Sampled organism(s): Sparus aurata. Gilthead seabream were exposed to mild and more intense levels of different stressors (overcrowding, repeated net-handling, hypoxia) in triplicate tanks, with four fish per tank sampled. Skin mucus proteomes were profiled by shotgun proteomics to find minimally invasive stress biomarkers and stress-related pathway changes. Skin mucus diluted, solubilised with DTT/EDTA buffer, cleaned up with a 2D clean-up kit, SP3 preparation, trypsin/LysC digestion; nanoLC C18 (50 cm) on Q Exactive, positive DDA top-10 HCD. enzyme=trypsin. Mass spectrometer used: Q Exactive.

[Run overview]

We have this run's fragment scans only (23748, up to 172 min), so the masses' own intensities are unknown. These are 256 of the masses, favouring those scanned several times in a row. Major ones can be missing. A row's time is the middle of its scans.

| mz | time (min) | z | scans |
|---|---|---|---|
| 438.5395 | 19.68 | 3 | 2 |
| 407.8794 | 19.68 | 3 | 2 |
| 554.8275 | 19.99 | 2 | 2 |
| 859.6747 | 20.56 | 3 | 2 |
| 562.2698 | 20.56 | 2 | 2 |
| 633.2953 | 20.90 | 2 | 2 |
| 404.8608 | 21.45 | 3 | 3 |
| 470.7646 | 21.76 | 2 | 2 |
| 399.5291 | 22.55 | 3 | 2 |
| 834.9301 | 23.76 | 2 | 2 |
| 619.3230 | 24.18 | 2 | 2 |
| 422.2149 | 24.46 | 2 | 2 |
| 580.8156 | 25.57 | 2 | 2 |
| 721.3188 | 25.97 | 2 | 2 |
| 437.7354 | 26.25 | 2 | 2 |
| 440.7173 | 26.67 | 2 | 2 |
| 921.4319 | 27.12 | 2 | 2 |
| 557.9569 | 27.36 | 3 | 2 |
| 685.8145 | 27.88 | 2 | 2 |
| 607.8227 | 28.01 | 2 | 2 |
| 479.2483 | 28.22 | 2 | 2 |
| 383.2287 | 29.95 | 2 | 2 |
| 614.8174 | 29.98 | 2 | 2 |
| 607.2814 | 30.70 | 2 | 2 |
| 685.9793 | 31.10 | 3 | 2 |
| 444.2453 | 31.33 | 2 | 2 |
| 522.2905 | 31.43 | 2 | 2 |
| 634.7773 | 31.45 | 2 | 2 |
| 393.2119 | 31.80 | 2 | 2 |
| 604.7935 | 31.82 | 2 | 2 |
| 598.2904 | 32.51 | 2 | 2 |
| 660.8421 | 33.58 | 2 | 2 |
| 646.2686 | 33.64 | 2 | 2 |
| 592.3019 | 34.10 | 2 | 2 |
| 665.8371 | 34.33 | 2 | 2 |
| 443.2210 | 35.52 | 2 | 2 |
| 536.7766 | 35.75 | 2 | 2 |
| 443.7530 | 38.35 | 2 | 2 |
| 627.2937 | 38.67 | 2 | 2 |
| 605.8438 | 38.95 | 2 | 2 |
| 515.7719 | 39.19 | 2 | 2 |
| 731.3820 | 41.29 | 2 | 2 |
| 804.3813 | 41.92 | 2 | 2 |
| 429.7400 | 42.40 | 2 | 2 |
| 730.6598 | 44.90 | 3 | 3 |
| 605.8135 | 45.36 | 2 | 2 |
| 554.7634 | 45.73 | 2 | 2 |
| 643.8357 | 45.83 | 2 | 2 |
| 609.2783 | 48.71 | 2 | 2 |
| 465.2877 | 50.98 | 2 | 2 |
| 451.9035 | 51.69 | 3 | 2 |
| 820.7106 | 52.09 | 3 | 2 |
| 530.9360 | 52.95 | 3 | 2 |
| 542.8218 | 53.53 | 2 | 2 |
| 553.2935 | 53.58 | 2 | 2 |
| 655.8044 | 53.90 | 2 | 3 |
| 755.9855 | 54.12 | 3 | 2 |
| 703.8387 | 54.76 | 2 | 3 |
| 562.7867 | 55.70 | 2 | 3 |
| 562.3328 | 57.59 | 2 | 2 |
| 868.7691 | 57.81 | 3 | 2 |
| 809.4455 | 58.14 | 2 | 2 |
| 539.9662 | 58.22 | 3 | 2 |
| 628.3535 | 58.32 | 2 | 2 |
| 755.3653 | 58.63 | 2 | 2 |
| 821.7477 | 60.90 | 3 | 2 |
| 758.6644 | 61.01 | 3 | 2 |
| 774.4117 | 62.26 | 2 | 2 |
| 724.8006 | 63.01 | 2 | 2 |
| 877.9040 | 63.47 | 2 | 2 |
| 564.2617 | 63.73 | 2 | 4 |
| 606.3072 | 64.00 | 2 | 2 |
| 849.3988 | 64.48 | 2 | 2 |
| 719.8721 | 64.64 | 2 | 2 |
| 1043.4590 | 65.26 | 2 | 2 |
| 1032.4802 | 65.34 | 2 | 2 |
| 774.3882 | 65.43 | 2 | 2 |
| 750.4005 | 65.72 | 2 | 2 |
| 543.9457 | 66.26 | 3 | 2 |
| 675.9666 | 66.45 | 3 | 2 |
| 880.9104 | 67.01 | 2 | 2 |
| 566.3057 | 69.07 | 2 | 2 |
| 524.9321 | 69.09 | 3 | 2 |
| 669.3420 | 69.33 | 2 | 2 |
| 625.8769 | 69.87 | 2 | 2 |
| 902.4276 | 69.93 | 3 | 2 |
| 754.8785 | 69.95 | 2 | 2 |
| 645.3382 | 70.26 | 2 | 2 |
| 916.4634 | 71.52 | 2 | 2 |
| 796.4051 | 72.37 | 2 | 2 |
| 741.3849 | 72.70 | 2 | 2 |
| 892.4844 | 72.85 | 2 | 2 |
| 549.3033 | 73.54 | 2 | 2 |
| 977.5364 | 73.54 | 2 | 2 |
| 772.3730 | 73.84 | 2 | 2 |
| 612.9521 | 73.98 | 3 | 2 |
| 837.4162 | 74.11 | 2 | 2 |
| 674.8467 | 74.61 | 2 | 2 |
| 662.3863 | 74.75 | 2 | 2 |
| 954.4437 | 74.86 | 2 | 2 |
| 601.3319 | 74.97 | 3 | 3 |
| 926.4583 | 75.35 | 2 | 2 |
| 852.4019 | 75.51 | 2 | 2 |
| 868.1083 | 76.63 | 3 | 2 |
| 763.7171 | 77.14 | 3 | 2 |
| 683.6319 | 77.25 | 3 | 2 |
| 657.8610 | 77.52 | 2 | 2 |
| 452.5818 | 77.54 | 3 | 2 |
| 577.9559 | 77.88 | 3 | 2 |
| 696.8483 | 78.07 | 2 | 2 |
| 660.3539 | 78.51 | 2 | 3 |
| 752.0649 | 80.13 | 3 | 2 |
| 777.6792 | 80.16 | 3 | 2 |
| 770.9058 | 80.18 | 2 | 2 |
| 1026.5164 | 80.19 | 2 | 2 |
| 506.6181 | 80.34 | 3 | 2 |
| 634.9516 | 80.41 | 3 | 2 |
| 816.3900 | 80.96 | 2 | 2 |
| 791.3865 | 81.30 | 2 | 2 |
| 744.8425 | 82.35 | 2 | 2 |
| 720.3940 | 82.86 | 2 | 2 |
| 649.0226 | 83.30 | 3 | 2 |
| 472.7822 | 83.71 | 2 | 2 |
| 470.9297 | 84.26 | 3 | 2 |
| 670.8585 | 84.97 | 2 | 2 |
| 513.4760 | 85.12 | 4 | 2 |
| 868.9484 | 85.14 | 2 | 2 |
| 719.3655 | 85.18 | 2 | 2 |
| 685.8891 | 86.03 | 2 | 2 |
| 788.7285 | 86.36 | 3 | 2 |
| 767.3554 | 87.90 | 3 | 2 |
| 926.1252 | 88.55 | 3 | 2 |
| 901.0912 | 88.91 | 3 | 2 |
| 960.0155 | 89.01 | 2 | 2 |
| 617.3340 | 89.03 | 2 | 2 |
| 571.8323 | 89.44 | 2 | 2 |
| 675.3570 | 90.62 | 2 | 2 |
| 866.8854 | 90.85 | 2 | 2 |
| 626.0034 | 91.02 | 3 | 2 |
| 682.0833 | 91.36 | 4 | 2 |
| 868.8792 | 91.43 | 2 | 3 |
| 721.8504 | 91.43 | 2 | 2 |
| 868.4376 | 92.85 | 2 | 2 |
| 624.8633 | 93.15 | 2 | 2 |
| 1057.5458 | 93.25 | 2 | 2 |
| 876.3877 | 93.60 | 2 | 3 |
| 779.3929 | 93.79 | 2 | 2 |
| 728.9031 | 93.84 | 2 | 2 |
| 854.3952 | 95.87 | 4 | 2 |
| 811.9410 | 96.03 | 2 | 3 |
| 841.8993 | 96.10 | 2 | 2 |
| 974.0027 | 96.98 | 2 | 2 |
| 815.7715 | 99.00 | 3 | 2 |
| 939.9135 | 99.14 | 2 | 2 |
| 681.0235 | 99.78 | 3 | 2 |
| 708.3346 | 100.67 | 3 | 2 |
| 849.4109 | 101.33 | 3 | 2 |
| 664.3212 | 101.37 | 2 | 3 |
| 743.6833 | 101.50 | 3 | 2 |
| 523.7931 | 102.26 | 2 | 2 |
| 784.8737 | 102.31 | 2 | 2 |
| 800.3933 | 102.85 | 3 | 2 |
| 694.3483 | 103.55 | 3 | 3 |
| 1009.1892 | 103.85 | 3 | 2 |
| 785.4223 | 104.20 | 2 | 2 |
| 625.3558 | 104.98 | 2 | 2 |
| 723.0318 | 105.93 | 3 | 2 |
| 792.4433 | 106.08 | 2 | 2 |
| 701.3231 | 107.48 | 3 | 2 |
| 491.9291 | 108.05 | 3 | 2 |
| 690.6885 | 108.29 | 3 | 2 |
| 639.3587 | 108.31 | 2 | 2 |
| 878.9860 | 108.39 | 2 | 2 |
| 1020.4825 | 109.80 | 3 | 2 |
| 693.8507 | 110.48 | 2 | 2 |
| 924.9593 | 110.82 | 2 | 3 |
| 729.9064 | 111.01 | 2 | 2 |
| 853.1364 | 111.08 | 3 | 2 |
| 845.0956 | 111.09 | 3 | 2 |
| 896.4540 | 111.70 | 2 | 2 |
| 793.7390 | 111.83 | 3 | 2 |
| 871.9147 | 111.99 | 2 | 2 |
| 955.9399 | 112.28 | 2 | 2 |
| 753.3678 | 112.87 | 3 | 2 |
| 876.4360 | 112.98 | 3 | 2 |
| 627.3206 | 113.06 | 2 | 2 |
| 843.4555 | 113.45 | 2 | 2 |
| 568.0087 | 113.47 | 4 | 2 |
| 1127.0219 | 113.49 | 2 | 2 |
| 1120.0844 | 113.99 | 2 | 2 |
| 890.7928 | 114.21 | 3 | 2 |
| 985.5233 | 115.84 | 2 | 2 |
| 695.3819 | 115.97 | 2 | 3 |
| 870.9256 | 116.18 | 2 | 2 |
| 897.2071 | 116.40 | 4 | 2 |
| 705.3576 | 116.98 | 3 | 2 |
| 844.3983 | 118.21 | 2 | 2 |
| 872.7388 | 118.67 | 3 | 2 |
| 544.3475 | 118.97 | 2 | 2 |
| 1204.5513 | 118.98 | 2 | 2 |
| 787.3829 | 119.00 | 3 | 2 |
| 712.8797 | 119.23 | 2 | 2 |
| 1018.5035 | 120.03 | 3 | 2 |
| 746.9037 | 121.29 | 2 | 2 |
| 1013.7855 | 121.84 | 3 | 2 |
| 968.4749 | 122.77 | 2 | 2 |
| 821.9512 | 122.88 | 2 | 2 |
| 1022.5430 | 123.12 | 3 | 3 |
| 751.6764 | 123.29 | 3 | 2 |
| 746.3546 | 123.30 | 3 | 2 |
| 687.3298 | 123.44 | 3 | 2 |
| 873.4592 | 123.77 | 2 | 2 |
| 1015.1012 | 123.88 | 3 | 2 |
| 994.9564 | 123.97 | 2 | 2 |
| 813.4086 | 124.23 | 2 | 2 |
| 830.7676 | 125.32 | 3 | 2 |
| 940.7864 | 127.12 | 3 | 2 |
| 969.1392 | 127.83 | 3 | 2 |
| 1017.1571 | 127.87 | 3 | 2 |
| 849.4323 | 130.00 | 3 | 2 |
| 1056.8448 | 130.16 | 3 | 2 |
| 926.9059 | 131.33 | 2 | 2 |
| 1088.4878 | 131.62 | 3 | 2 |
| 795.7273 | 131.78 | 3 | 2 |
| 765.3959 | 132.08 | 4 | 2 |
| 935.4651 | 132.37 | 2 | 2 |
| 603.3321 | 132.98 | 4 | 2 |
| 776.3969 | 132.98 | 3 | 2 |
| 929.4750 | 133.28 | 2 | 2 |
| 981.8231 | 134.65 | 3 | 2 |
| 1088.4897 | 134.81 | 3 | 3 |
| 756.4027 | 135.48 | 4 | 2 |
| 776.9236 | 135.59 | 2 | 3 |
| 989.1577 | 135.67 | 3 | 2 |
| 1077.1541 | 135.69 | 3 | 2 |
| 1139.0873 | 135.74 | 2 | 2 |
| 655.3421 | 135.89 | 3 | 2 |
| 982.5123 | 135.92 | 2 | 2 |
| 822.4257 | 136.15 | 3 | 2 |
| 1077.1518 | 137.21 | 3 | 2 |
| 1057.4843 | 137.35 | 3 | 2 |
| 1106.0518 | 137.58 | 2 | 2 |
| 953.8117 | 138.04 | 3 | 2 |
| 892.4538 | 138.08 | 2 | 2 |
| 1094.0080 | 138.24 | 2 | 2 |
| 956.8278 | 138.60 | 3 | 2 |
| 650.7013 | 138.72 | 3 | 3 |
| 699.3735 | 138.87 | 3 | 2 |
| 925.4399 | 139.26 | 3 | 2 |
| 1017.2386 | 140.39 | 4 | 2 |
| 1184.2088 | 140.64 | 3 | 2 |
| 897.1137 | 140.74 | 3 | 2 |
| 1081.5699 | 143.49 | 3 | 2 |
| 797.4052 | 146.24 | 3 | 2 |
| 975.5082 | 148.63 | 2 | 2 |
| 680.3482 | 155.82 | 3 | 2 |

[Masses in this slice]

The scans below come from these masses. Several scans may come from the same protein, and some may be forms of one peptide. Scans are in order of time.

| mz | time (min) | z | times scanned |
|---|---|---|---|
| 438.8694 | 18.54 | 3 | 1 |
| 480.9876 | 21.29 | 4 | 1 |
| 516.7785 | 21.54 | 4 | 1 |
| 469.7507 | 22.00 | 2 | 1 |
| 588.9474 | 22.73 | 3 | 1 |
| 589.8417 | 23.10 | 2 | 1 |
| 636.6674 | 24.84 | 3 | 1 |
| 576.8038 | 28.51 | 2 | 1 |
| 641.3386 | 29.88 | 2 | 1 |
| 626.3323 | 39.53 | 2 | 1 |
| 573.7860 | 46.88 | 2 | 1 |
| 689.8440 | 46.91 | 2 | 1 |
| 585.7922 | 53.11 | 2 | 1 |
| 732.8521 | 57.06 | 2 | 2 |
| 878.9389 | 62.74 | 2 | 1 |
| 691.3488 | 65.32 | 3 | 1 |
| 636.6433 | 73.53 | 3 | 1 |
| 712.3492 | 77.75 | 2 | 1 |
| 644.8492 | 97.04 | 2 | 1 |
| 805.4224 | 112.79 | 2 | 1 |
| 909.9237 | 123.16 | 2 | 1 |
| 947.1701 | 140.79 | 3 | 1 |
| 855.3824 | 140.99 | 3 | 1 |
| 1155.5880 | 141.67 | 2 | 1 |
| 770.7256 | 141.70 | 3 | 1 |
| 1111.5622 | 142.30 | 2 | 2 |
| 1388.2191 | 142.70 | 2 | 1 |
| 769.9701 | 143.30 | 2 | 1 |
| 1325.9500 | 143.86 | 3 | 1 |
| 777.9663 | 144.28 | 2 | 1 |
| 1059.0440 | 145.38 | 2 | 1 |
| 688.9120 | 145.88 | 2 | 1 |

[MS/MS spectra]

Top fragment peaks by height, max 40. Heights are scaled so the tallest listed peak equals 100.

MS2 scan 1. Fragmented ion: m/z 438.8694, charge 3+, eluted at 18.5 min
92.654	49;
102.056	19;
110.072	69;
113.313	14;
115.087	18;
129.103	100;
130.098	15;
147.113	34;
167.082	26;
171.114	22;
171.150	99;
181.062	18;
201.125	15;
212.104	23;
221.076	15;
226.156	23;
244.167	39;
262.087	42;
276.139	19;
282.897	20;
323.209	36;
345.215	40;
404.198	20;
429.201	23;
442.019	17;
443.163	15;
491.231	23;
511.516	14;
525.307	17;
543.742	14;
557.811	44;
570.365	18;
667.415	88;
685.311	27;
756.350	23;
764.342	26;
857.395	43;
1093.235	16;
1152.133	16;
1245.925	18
Possible sequences:
1. PNM(+15.99)VTAGHSC(+57.02)PK - 99%
Fragment assignments: 110.072 imm. H | 129.103 y1-18 | 147.113 y1 | 212.104 b2 | 226.156 y2-18 | 244.167 y2 | 404.198 y3 | 429.201 y8^2 | 491.231 y4 | 543.742 y10-17^2 | 685.311 y6 | 756.350 y7 | 857.395 y8

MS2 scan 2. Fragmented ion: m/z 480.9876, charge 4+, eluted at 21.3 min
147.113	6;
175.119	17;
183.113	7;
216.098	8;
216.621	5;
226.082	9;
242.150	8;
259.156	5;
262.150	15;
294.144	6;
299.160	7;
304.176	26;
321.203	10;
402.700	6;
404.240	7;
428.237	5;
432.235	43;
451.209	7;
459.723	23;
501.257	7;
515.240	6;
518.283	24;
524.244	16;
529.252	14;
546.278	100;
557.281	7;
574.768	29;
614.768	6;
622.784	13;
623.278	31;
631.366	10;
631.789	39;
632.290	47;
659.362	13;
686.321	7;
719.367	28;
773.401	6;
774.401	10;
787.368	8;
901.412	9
Possible sequences:
1. RFQNINTENTEENRR - 99%
Fragment assignments: 175.119 y1 | 216.098 internal NT | 216.621 b3^2 | 304.176 b2 | 402.700 y6^2 | 404.240 a3 | 428.237 y3-17 | 432.235 b3 | 451.209 y7-17^2 | 459.723 y7^2 | 515.240 y8-18^2 | 518.283 a4 | 524.244 y8^2 | 529.252 b4-17 | 546.278 b4 | 557.281 y4-17 | 574.768 y9^2 | 622.784 y10-18^2 | 623.278 y10-17^2 | 631.366 a5 | 631.789 y10^2 | 632.290 y10^2 13C | 659.362 b5 | 686.321 y5-17 | 773.401 b6 | 787.368 y6-17 | 901.412 y7-17

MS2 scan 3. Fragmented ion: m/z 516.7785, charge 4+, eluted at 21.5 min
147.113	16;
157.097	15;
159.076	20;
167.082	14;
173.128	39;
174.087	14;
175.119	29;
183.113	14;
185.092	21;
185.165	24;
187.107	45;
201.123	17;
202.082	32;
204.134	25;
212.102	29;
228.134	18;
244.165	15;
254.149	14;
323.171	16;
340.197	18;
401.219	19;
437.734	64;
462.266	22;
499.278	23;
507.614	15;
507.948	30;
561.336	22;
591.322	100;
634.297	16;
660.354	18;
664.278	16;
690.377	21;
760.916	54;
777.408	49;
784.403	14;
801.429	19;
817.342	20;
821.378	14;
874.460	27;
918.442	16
Possible sequences:
1. ASLNSAPNKPSPVPTNTGRR - 90%
Fragment assignments: 159.076 b2 | 175.119 y1 | 244.165 a3 | 254.149 b3-18 | 340.197 internal PNK | 401.219 y7^2 | 499.278 y9^2 | 507.614 y14^3 | 591.322 y11^2 | 760.916 y14^2 | 784.403 y7-17 | 801.429 y7

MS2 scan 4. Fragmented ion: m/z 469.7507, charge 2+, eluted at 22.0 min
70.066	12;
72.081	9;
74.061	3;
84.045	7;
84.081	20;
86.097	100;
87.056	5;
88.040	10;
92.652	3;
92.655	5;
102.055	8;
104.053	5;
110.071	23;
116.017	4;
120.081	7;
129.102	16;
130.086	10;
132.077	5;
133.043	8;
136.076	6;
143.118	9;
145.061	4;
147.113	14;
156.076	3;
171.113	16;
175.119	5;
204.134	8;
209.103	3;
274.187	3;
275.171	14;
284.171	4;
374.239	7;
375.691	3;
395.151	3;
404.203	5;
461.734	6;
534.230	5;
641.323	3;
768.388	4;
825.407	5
Possible sequences:
1. LGSGSYVAGK - 99%
Fragment assignments: 72.081 imm. V | 84.081 imm. K-17 | 86.097 imm. L/I | 129.102 y1-18 | 130.086 y1-17 | 136.076 imm. Y | 143.118 a2 | 145.061 internal GS | 147.113 y1 | 171.113 b2 | 204.134 y2 | 275.171 y3 | 374.239 y4 | 375.691 y8-18^2 | 404.203 y9-18^2 | 768.388 y8 | 825.407 y9

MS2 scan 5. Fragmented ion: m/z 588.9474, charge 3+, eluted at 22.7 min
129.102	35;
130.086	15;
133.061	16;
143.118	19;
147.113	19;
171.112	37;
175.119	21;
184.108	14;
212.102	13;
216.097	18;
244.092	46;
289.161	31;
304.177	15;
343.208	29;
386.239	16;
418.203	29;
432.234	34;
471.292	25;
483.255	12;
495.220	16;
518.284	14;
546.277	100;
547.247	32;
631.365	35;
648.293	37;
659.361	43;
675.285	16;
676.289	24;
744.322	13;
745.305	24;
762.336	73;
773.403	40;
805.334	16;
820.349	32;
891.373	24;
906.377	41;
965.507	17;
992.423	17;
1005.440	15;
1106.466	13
Relative to scan 2, the neutral mass is about 156.10 Da lighter. The peaks in common include scan 2's b2, b3, b4, b5, b6 and y1.
Possible sequences:
1. RFQNINTENTEENR - 99%
Fragment assignments: 175.119 y1 | 216.097 internal NT | 244.092 internal EN | 289.161 y2 | 304.177 b2 | 418.203 y3 | 432.234 b3 | 518.284 a4 | 546.277 b4 | 547.247 y4 | 631.365 a5 | 648.293 y5 | 659.361 b5 | 744.322 y6-18 | 745.305 y6-17 | 762.336 y6 | 773.403 b6 | 891.373 y7 | 992.423 y8 | 1106.466 y9

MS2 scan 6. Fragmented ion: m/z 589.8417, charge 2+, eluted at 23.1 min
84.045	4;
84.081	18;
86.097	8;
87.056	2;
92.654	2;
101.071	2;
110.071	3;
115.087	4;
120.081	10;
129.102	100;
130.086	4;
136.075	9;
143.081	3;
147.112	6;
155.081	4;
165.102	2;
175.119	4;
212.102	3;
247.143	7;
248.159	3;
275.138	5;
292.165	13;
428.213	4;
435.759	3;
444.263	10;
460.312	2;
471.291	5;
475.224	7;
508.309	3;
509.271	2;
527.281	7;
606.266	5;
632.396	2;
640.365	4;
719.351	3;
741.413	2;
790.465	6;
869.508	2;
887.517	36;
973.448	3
Possible sequences:
1. YKPGTTAVLTK - 99%
Fragment assignments: 84.081 imm. K-17 | 86.097 imm. L/I | 129.102 y1-18 | 130.086 y1-17 | 136.075 imm. Y | 147.112 y1 | 248.159 y2 | 275.138 b2-17 | 292.165 b2 | 428.213 internal PGTTA | 444.263 y9^2 | 460.312 y4 | 508.309 y10^2 | 527.281 internal PGTTAV | 632.396 y6 | 790.465 y8 | 869.508 y9-18 | 887.517 y9

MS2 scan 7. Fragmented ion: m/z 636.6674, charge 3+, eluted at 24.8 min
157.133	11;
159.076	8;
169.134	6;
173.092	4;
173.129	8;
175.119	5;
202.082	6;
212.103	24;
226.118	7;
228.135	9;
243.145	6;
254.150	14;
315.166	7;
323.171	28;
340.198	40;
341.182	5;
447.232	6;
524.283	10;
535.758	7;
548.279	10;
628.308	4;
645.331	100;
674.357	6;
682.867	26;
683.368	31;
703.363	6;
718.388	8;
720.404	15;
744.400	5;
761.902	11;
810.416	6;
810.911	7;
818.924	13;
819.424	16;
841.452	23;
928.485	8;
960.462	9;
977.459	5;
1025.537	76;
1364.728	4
Relative to scan 3, the neutral mass is about 156.10 Da lighter. The peaks in common include scan 3's b2 and y1. Shifted by that mass, divided by the ion's charge: scan 3's y7 to 645.331 (y6 here), y7^2 to 323.171 (y6^2 here), y14^2 to 682.867 (y13^2 here).
Possible sequences:
1. ASLNSAPNKPSPVPTNTGR - 99%
Fragment assignments: 159.076 b2 | 175.119 y1 | 202.082 internal NS | 212.103 internal PN | 228.135 internal LN | 243.145 internal NK | 254.150 b3-18 | 315.166 internal SLN | 323.171 y6^2 | 340.198 internal PNK | 447.232 y4 | 524.283 internal PNKPS | 548.279 y5 | 628.308 y6-17 | 645.331 y6 | 674.357 y13-17^2 | 682.867 y13^2 | 683.368 y13^2 13C | 718.388 y14^2 | 744.400 y7 | 761.902 y15^2 | 810.416 y16-17^2 | 810.911 y16-17^2 13C | 818.924 y16^2 | 819.424 y16^2 13C | 841.452 y8 | 928.485 y9 | 1025.537 y10 | 1364.728 y13

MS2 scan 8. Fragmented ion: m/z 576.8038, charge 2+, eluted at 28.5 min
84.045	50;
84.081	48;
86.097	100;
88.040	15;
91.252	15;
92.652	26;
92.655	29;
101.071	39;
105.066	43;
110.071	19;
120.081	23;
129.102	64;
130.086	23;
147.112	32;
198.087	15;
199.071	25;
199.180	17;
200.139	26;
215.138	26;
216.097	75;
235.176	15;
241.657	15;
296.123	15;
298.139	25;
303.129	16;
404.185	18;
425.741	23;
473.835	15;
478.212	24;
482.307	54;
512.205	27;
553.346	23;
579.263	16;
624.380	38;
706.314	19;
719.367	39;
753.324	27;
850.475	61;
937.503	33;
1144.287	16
Possible sequences:
1. SQSPEAAPLPR - 99%
Fragment assignments: 84.045 imm. E-18 | 86.097 imm. L/I | 101.071 imm. Q | 198.087 b2-18 | 199.071 b2-17 | 216.097 b2 | 298.139 internal PEA | 303.129 b3 | 425.741 y8^2 | 482.307 y4 | 553.346 y5 | 624.380 y6 | 850.475 y8 | 937.503 y9

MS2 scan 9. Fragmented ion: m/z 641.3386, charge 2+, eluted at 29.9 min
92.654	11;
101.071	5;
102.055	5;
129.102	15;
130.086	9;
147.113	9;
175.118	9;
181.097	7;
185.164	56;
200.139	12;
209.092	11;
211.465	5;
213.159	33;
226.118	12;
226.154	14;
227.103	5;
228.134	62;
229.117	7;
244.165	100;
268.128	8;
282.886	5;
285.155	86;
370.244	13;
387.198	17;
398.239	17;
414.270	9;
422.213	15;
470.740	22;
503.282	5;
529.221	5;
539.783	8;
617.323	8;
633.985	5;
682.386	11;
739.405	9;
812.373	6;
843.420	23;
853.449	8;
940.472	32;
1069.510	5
Possible sequences:
1. IVEPPENVQEK - 99%
Fragment assignments: 101.071 imm. Q | 102.055 imm. E | 129.102 y1-18 | 130.086 y1-17 | 147.113 y1 | 185.164 a2 | 213.159 b2 | 422.213 y7^2 | 470.740 y8^2 | 503.282 y4 | 617.323 y5 | 843.420 y7 | 940.472 y8 | 1069.510 y9

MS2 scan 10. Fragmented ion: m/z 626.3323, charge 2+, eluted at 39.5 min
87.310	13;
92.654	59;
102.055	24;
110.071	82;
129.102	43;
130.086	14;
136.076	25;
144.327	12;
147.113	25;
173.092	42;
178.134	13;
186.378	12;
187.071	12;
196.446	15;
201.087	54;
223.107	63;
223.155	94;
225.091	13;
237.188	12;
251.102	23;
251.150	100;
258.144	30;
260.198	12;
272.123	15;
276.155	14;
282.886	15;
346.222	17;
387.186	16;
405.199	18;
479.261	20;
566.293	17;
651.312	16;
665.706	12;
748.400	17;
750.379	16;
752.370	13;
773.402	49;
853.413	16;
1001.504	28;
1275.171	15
Possible sequences:
1. HLIDPTAVEEK - 99%
Fragment assignments: 102.055 imm. E | 110.071 imm. H | 129.102 y1-18 | 130.086 y1-17 | 147.113 y1 | 173.092 internal TA | 223.155 a2 | 251.150 b2 | 258.144 y2-18 | 276.155 y2 | 346.222 b3-18 | 387.186 y3-18 | 405.199 y3 | 479.261 b4 | 748.400 b7 | 773.402 y7
Apparently also in the isolation window: AEAETWYQQK [z=2] - 201.087 b2 | 272.123 b3 | 566.293 y4 | 752.370 y5 | 853.413 y6

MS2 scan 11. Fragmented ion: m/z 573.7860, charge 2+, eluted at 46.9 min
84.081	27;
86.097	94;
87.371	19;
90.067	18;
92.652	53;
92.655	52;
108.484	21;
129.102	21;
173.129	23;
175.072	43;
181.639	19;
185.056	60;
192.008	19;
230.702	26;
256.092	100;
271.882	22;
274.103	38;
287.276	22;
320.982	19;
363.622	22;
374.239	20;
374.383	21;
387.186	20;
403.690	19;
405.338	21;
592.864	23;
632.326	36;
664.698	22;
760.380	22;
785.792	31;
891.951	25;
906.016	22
Possible sequences:
1. DSALQEELNK - 90%
Fragment assignments: 84.081 imm. K-17 | 86.097 imm. L/I | 129.102 y1-18 | 175.072 a2 | 185.056 b2-18 | 256.092 b3-18 | 274.103 b3 | 374.239 y3 | 387.186 b4 | 632.326 y5 | 760.380 y6

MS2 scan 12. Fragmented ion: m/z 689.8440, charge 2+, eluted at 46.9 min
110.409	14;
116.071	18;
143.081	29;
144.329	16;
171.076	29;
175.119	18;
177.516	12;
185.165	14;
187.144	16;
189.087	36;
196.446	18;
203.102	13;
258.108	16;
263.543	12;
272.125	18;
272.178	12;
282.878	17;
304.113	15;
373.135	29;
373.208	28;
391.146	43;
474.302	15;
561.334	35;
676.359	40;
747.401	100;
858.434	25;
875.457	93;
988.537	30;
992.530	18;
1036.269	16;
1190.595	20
Possible sequences:
1. STSDIQADSSVLR - 99%
Fragment assignments: 171.076 b2-18 | 175.119 y1 | 189.087 b2 | 258.108 b3-18 | 304.113 internal TSD | 373.135 b4-18 | 391.146 b4 | 474.302 y4 | 561.334 y5 | 676.359 y6 | 747.401 y7 | 858.434 y8-17 | 875.457 y8 | 988.537 y9 | 1190.595 y11

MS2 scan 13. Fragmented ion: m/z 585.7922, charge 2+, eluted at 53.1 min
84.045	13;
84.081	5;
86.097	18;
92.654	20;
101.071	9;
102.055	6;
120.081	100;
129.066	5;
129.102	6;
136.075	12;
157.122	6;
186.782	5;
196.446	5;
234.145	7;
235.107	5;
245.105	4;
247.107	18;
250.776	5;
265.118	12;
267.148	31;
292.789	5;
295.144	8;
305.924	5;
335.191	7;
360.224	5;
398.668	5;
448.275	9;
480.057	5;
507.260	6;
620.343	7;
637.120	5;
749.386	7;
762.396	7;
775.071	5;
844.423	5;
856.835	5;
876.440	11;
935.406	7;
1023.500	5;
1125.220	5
Possible sequences:
1. FFNGGAELTSK - 99%
Fragment assignments: 84.045 imm. E-18 | 84.081 imm. K-17 | 86.097 imm. L/I | 101.071 internal GA-28 | 102.055 imm. E | 120.081 imm. F | 129.066 internal GA | 129.102 y1-18 | 234.145 y2 | 267.148 a2 | 295.144 b2 | 335.191 y3 | 448.275 y4 | 762.396 y8 | 876.440 y9 | 1023.500 y10

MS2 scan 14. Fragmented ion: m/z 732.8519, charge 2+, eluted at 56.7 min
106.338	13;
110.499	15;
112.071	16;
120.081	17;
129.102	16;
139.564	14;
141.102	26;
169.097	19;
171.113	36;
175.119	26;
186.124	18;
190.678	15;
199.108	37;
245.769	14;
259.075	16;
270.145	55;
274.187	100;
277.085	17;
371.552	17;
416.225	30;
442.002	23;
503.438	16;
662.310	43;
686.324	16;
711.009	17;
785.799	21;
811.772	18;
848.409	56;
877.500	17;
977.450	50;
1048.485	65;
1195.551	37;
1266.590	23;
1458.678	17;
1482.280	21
Possible sequences:
1. TPAFAESVSEGDVR - 99%
Fragment assignments: 120.081 imm. F | 141.102 internal PA-28 | 169.097 internal PA | 171.113 a2 | 175.119 y1 | 199.108 b2 | 270.145 b3 | 274.187 y2 | 662.310 y6 | 848.409 y8 | 977.450 y9 | 1048.485 y10 | 1195.551 y11 | 1266.590 y12

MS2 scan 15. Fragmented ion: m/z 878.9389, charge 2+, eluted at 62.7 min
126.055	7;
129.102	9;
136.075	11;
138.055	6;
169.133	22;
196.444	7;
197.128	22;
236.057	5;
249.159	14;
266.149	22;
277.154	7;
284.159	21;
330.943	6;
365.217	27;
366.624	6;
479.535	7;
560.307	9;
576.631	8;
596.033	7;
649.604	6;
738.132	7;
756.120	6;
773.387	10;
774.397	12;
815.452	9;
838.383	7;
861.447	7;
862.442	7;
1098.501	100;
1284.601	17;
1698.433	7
Possible sequences:
1. IYPVSVPYSNSQSTSK - 90%
Fragment assignments: 129.102 y1-18 | 136.075 imm. Y | 249.159 a2 | 266.149 internal PVS-18 | 277.154 b2 | 284.159 internal PVS | 560.307 b5 | 838.383 y8 | 1098.501 y10 | 1284.601 y12

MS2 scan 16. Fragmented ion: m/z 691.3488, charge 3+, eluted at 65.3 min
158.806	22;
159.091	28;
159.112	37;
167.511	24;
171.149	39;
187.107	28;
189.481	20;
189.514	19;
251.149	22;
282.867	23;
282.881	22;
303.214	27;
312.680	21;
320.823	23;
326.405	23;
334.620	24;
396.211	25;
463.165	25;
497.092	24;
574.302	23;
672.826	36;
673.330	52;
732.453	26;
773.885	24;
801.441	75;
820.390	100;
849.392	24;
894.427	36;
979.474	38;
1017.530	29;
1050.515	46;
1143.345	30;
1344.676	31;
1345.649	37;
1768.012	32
Possible sequences:
1. VSVVDIDPC(+57.02)ASQPC(+57.02)QLRK - 60%
Fragment assignments: 159.112 a2 | 187.107 b2 | 303.214 y2 | 672.826 y11^2 | 673.330 y11^2 13C | 801.441 y6

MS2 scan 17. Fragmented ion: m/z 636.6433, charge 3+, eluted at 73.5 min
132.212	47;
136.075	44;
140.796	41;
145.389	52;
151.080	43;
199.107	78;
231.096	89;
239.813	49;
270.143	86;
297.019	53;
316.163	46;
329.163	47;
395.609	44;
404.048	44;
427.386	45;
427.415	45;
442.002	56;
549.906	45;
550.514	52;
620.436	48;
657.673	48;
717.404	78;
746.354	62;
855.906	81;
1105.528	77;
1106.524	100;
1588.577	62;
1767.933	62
Relative to scan 14, the neutral mass is about 443.22 Da heavier. The peaks in common include that scan's b2 and b3. Shifted by that mass: scan 14's y2 to 717.404 (y5 here), y6 to 1105.528 (y9 here).
Possible sequences:
1. TPAFAESVSEGDVRWEK - 90%
Fragment assignments: 199.107 b2 | 270.143 b3 | 316.163 internal PAF | 717.404 y5 | 746.354 y13^2 | 1105.528 y9 | 1106.524 y9 13C

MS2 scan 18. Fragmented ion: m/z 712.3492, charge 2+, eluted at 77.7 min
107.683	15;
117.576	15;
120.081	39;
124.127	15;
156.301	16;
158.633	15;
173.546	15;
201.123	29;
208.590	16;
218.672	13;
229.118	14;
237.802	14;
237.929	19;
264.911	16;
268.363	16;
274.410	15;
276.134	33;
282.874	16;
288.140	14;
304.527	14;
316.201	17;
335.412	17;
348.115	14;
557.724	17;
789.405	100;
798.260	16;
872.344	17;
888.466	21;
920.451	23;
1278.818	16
Possible sequences:
1. EVFQMPTEVSTR - 90%
Fragment assignments: 120.081 imm. F | 201.123 a2 | 229.118 b2 | 789.405 y7 | 920.451 y8

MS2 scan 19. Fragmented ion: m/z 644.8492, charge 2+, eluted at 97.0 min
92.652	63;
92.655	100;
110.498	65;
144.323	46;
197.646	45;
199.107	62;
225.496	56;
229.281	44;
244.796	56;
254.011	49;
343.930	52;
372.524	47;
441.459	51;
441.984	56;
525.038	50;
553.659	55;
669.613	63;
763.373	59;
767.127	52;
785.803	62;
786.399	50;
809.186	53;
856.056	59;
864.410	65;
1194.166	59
Possible sequences:
1. TPLLTDSSWIR - 90%
Fragment assignments: 199.107 b2 | 763.373 y6 | 864.410 y7

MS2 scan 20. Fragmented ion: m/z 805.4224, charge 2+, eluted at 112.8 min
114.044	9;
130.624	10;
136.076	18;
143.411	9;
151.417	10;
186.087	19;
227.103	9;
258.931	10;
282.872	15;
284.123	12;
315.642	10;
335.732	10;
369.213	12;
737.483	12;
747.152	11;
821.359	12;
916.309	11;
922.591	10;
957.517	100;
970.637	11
Possible sequences:
1. ANAPEGLPQLMDVVR - 60%
Fragment assignments: 186.087 b2 | 284.123 internal PEG | 957.517 y8

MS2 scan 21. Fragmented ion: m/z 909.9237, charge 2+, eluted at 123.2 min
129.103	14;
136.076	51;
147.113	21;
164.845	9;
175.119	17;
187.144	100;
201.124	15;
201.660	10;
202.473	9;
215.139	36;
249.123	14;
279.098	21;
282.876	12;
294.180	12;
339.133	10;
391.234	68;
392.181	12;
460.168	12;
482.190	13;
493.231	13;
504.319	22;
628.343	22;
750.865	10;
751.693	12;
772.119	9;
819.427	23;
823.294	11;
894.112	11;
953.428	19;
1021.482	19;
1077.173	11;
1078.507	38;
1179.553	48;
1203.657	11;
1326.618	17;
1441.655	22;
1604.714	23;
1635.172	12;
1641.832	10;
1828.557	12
Possible sequences:
1. TLYDFTGSDAEDLPFK - 99%
Fragment assignments: 129.103 y1-18 | 136.076 imm. Y | 147.113 y1 | 187.144 a2 | 215.139 b2 | 249.123 internal FT | 279.098 internal YD | 294.180 y2 | 391.234 y3 | 392.181 internal LYD | 493.231 b4 | 504.319 y4 | 819.427 y7 | 1021.482 y9 | 1078.507 y10 | 1179.553 y11 | 1326.618 y12 | 1441.655 y13 | 1604.714 y14

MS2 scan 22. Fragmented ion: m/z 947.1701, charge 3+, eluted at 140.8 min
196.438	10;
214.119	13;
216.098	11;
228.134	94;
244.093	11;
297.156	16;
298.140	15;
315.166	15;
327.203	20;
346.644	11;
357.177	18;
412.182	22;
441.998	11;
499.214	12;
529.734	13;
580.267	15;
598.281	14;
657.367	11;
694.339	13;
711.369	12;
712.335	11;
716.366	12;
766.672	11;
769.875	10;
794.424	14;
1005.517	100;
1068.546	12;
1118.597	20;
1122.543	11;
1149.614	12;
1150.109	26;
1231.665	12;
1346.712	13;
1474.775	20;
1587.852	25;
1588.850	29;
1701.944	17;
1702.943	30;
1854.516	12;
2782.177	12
Possible sequences:
1. INVTNPAENSVIIQDLLPNHSYLFK - 90%
Fragment assignments: 214.119 internal NV | 216.098 internal TN | 228.134 b2 | 244.093 internal EN | 297.156 internal NVT-18 | 298.140 internal PAE | 315.166 internal NVT | 327.203 b3 | 357.177 internal IQD | 412.182 internal NPAE | 499.214 internal PAENS | 598.281 internal PAENSV | 657.367 y5 | 794.424 y6 | 1005.517 y8 | 1118.597 y9 | 1122.543 b11-17 | 1149.614 y20^2 | 1150.109 y20^2 13C | 1346.712 y11 | 1474.775 y12 | 1587.852 y13 | 1588.850 y13 13C

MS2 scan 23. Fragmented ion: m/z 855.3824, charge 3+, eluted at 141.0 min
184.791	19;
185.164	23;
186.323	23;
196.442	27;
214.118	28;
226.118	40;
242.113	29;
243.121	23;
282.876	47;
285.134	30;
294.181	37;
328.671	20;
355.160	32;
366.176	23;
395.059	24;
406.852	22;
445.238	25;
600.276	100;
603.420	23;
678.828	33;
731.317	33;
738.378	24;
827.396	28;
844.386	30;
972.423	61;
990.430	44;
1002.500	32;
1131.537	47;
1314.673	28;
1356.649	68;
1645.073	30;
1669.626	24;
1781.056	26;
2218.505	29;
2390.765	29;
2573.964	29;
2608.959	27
Possible sequences:
1. HFTDVMSATMSPQEYTMEALFK - 90%
Fragment assignments: 226.118 internal PQ | 285.134 b2 | 294.181 y2 | 355.160 internal PQE | 600.276 b5 | 678.828 y11^2 | 731.317 b6 | 738.378 y6 | 972.423 b9-18 | 990.430 b9 | 1002.500 y8 | 1131.537 y9 | 1356.649 y11

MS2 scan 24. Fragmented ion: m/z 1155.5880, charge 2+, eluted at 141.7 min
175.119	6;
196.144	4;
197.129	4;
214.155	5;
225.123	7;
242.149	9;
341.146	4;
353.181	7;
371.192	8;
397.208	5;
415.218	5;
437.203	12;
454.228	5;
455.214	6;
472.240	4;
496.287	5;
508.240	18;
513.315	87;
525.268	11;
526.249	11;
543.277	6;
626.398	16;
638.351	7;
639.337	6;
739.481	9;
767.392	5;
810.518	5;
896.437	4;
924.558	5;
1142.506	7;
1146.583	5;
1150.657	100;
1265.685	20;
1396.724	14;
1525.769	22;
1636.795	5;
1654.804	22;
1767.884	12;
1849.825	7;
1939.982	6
Possible sequences:
1. QLETALEEMDPENALLPAGLR - 99%
Fragment assignments: 175.119 y1 | 214.155 a2 | 225.123 b2-17 | 242.149 b2 | 341.146 internal PEN | 353.181 b3-18 | 371.192 b3 | 415.218 internal LETA | 454.228 b4-18 | 455.214 b4-17 | 472.240 b4 | 496.287 y5-17 | 513.315 y5 | 525.268 b5-18 | 526.249 b5-17 | 543.277 b5 | 626.398 y6 | 638.351 b6-18 | 639.337 b6-17 | 739.481 y7 | 767.392 b7-18 | 810.518 y8 | 896.437 b8-18 | 924.558 y9 | 1142.506 b10-18 | 1146.583 p-18^2 | 1150.657 y11 | 1265.685 y12 | 1396.724 y13 | 1525.769 y14 | 1636.795 y15-18 | 1654.804 y15 | 1767.884 y16 | 1939.982 y18

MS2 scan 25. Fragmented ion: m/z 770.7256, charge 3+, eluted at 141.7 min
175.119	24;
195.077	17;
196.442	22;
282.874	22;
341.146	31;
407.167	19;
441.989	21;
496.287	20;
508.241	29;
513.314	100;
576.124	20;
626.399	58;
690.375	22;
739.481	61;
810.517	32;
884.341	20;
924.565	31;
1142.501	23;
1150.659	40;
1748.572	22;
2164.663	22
The same neutral mass as scan 24, at another charge and at about the same time. Shared peaks include that scan's y1, y5, y6, y7, y8, y9 and y11.
Possible sequences:
1. QLETALEEMDPENALLPAGLR - 90%
Fragment assignments: 175.119 y1 | 341.146 internal PEN | 496.287 y5-17 | 513.314 y5 | 626.399 y6 | 739.481 y7 | 810.517 y8 | 924.565 y9 | 1142.501 b10-18 | 1150.659 y11

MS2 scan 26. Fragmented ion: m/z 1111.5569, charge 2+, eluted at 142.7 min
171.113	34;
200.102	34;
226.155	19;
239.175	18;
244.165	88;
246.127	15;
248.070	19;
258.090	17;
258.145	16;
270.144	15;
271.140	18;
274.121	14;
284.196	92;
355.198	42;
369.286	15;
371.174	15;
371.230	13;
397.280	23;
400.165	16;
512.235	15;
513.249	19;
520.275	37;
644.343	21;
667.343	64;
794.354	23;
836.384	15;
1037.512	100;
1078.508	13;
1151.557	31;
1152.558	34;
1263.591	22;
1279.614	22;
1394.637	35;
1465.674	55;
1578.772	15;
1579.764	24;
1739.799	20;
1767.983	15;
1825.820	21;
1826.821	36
Possible sequences:
1. GLLLSC(+57.02)IADQNPC(+57.02)IFFEPK - 99%
Fragment assignments: 171.113 b2 | 226.155 y2-18 | 244.165 y2 | 246.127 internal C(+57.02)I-28 | 248.070 internal SC(+57.02) | 258.090 internal PC(+57.02) | 274.121 internal C(+57.02)I | 284.196 b3 | 355.198 y3-18 | 369.286 a4 | 371.174 internal PC(+57.02)I | 397.280 b4 | 520.275 y4 | 644.343 b6 | 667.343 y5 | 794.354 internal PC(+57.02)IFFE | 1037.512 y8 | 1151.557 y9 | 1152.558 y9 13C | 1279.614 y10 | 1394.637 y11 | 1465.674 y12 | 1578.772 y13 | 1579.764 y13 13C | 1825.820 y15 | 1826.821 y15 13C

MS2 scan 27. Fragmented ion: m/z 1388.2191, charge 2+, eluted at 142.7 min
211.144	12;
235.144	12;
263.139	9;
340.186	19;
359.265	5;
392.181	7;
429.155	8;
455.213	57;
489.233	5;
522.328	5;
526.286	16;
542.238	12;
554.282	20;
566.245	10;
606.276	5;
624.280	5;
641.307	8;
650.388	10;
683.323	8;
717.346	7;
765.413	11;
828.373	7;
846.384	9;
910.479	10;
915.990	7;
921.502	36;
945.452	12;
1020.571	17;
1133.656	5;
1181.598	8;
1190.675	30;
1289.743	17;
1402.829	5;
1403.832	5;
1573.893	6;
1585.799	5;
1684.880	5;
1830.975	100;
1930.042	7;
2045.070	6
Possible sequences:
1. YVEPIEDVPC(+57.02)GNIVGLVGVDQYLVK - 99%
Fragment assignments: 211.144 internal PI | 235.144 a2 | 263.139 b2 | 340.186 internal EPI | 359.265 y3 | 392.181 b3 | 429.155 internal PC(+57.02)GN | 455.213 internal PIED | 489.233 b4 | 522.328 y4 | 542.238 internal PC(+57.02)GNI | 554.282 internal PIEDV | 641.307 internal PC(+57.02)GNIV | 650.388 y5 | 765.413 y6 | 828.373 b7-18 | 846.384 b7 | 915.990 y17^2 | 921.502 y8 | 945.452 b8 | 1020.571 y9 | 1133.656 y10 | 1190.675 y11 | 1289.743 y12 | 1402.829 y13 | 1403.832 y13 13C | 1573.893 y15 | 1830.975 y17 | 1930.042 y18 | 2045.070 y19

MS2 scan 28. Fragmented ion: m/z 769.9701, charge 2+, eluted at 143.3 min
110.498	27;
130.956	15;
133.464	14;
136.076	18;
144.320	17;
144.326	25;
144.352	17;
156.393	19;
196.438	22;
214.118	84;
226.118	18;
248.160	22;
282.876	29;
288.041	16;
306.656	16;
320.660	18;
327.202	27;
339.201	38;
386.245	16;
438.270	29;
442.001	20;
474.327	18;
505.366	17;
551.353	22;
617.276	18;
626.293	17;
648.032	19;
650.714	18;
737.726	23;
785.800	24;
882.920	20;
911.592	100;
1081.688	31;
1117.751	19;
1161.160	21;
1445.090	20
Possible sequences:
1. VNLMGIPQLVLLTK - 90%
Fragment assignments: 214.118 b2 | 248.160 y2 | 327.202 b3 | 339.201 internal IPQ | 438.270 internal PQLV | 474.327 y4 | 551.353 internal PQLVL | 911.592 y8 | 1081.688 y10

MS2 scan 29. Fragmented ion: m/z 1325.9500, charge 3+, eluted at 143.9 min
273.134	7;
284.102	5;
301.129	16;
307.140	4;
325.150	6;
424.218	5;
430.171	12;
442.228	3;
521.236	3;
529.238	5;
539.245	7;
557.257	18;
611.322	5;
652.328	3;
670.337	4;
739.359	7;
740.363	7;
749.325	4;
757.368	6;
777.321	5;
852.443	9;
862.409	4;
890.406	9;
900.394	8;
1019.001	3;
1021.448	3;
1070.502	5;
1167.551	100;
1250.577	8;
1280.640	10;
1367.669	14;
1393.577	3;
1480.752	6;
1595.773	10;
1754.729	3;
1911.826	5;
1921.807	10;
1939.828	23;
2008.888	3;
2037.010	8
Possible sequences:
1. NWEVLDDLQHPDMC(+57.02)SVPGSTVDLSIPGIC(+57.02)EGYLMK - 90%
Fragment assignments: 273.134 a2 | 284.102 b2-17 | 301.129 b2 | 430.171 b3 | 442.228 internal PGSTV | 529.238 b4 | 557.257 internal PGSTVD | 611.322 y5 | 740.363 y6 | 900.394 y7 | 1019.001 y19^2 | 1070.502 y9 | 1167.551 y10 | 1250.577 b10 | 1280.640 y11 | 1367.669 y12 | 1480.752 y13 | 1595.773 y14 | 1911.826 a16 | 1921.807 b16-18 | 1939.828 b16 | 2037.010 y19

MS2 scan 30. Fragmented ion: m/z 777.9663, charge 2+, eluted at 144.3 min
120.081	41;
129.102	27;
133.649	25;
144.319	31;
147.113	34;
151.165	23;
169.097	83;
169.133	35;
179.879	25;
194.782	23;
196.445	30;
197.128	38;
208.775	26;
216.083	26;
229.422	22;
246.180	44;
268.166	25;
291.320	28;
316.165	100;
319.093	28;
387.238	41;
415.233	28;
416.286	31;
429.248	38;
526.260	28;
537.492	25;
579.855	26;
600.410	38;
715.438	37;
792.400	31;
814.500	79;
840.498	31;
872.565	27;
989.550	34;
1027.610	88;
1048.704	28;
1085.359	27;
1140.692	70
Possible sequences:
1. VPAFLNVVDIAGLVK - 99%
Fragment assignments: 120.081 imm. F | 129.102 y1-18 | 147.113 y1 | 169.097 internal PA | 169.133 a2 | 197.128 b2 | 246.180 y2 | 268.166 b3 | 316.165 internal PAF | 387.238 a4 | 415.233 b4 | 416.286 y4 | 429.248 internal PAFL | 600.410 y6 | 715.438 y7 | 814.500 y8 | 840.498 b8 | 1027.610 y10 | 1140.692 y11

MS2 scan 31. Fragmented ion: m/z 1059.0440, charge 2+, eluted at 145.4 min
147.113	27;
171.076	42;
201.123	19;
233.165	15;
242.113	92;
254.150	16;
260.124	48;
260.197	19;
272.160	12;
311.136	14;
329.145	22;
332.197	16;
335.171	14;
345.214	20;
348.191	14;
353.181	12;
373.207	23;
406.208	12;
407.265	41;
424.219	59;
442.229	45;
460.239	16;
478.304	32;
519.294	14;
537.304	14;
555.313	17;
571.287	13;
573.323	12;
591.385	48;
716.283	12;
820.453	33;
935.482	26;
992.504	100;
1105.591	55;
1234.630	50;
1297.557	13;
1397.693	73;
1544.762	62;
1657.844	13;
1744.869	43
Possible sequences:
1. STAISLFYELGDNDLAFIK - 99%
Fragment assignments: 147.113 y1 | 171.076 b2-18 | 201.123 internal IS | 242.113 b3-18 | 254.150 internal AIS-18 | 260.124 b3 | 260.197 y2 | 272.160 internal AIS | 311.136 internal FY | 332.197 internal LAF | 345.214 a4 | 348.191 internal SLF | 373.207 b4 | 407.265 y3 | 442.229 b5-18 | 460.239 b5 | 478.304 y4 | 555.313 b6-18 | 573.323 b6 | 591.385 y5 | 820.453 y7 | 935.482 y8 | 992.504 y9 | 1105.591 y10 | 1234.630 y11 | 1397.693 y12 | 1544.762 y13 | 1657.844 y14 | 1744.869 y15

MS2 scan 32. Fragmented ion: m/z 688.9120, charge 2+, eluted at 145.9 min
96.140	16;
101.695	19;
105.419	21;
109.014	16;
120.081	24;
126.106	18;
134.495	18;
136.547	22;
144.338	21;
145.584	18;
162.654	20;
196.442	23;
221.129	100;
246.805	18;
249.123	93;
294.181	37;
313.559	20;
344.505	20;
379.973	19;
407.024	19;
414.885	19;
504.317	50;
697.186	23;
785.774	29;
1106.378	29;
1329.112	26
Possible sequences:
1. TFVALILDPIFK - 90%
Fragment assignments: 120.081 imm. F | 221.129 a2 | 249.123 b2 | 294.181 y2 | 504.317 y4

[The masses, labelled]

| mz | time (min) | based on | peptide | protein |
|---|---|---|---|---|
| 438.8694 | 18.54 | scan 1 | PNM(+15.99)VTAGHSC(+57.02)PK | ALDOA |
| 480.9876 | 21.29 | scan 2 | RFQNINTENTEENRR | ALDOA |
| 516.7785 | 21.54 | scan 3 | ASLNSAPNKPSPVPTNTGRR | Oxysterol-binding protein (A0A671TYZ2) |
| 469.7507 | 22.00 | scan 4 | LGSGSYVAGK | Glutathione S-transferase rho (A0A671U4W1) |
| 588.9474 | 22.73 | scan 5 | RFQNINTENTEENR | ALDOA |
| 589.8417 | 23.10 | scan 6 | YKPGTTAVLTK | PSMB10 |
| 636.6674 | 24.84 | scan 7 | ASLNSAPNKPSPVPTNTGR | Oxysterol-binding protein (A0A671TYZ2) |
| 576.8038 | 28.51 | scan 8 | SQSPEAAPLPR | LMO7 |
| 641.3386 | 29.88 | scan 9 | IVEPPENVQEK | CNOT1 |
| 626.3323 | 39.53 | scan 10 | HLIDPTAVEEK | IARS1 |
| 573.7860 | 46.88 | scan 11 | DSALQEELNK | ACTN4 |
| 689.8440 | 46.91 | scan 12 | STSDIQADSSVLR | LMO7 |
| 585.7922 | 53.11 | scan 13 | FFNGGAELTSK | IARS1 |
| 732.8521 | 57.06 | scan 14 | TPAFAESVSEGDVR | DLST |
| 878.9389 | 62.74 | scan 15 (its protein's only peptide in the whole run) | IYPVSVPYSNSQSTSK | TAB1 (rests on one peptide) |
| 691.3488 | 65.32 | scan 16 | VSVVDIDPC(+57.02)ASQPC(+57.02)QLRK (uncertain) | NPC2, if the peptide is right |
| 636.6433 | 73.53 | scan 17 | TPAFAESVSEGDVRWEK | DLST |
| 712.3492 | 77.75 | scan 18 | EVFQMPTEVSTR | ITGB4 |
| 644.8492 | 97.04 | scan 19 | TPLLTDSSWIR | LMO7 |
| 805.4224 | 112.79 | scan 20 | ANAPEGLPQLMDVVR (uncertain) | CNOT1, if the peptide is right |
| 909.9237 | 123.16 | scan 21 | TLYDFTGSDAEDLPFK | CRKL |
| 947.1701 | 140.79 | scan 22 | INVTNPAENSVIIQDLLPNHSYLFK | ITGB4 |
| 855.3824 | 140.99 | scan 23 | HFTDVMSATMSPQEYTMEALFK | ArfGAP with dual PH domains 1 (A0A671U8X1) |
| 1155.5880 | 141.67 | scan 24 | QLETALEEMDPENALLPAGLR | TMOD3 |
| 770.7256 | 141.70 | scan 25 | QLETALEEMDPENALLPAGLR | TMOD3 |
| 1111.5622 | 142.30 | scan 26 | GLLLSC(+57.02)IADQNPC(+57.02)IFFEPK | BCKDHB |
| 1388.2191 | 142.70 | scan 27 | YVEPIEDVPC(+57.02)GNIVGLVGVDQYLVK | EEF2 |
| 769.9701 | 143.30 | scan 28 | VNLMGIPQLVLLTK | Interferon-induced protein 44-like (A0A671V4W5) |
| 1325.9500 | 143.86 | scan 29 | NWEVLDDLQHPDMC(+57.02)SVPGSTVDLSIPGIC(+57.02)EGYLMK | Oxysterol-binding protein (A0A671TYZ2) |
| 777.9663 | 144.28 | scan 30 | VPAFLNVVDIAGLVK | Obg-like ATPase 1 (A0A671YQK5) |
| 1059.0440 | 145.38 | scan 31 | STAISLFYELGDNDLAFIK | EEF2 |
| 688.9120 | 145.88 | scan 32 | TFVALILDPIFK | EEF2 |

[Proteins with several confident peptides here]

- Scans 1, 2 and 5: 3 peptides of Fructose-bisphosphate aldolase (ALDOA, A0A671VEZ0). These scans cover residues 43-57 and 231-242 of its 364 residues.
- Scans 3, 7 and 29: 3 peptides of Oxysterol-binding protein (LOC115575913, A0A671TYZ2). These scans cover residues 59-93 and 497-516 of its 896 residues.
- Scans 8, 12 and 19: 3 peptides of Ubiquitin C-terminal hydrolase L3 (LMO7, A0A671UVV9). These scans cover residues 325-337, 515-525 and 1198-1208 of its 1410 residues.
- Scans 10 and 13: 2 peptides of Isoleucine--tRNA ligase, cytoplasmic (IARS1, A0A671U5C9). These scans cover residues 812-822 and 1162-1172 of its 1294 residues.
- Scans 14 and 17: 2 peptides of Dihydrolipoyllysine-residue succinyltransferase component of 2-oxoglutarate dehydrogenase complex, mitochondrial (DLST, A0A671V2Q1). These scans cover residues 77-93 of its 449 residues.
- Scans 18 and 22: 2 peptides of Integrin beta (ITGB4, A0A671XA95). These scans cover residues 1627-1651 and 1806-1817 of its 1874 residues.
- Scans 27, 31 and 32: 3 peptides of Elongation factor 2 (EEF2, A0A671UK57). These scans cover residues 74-92, 290-301 and 459-483 of its 860 residues.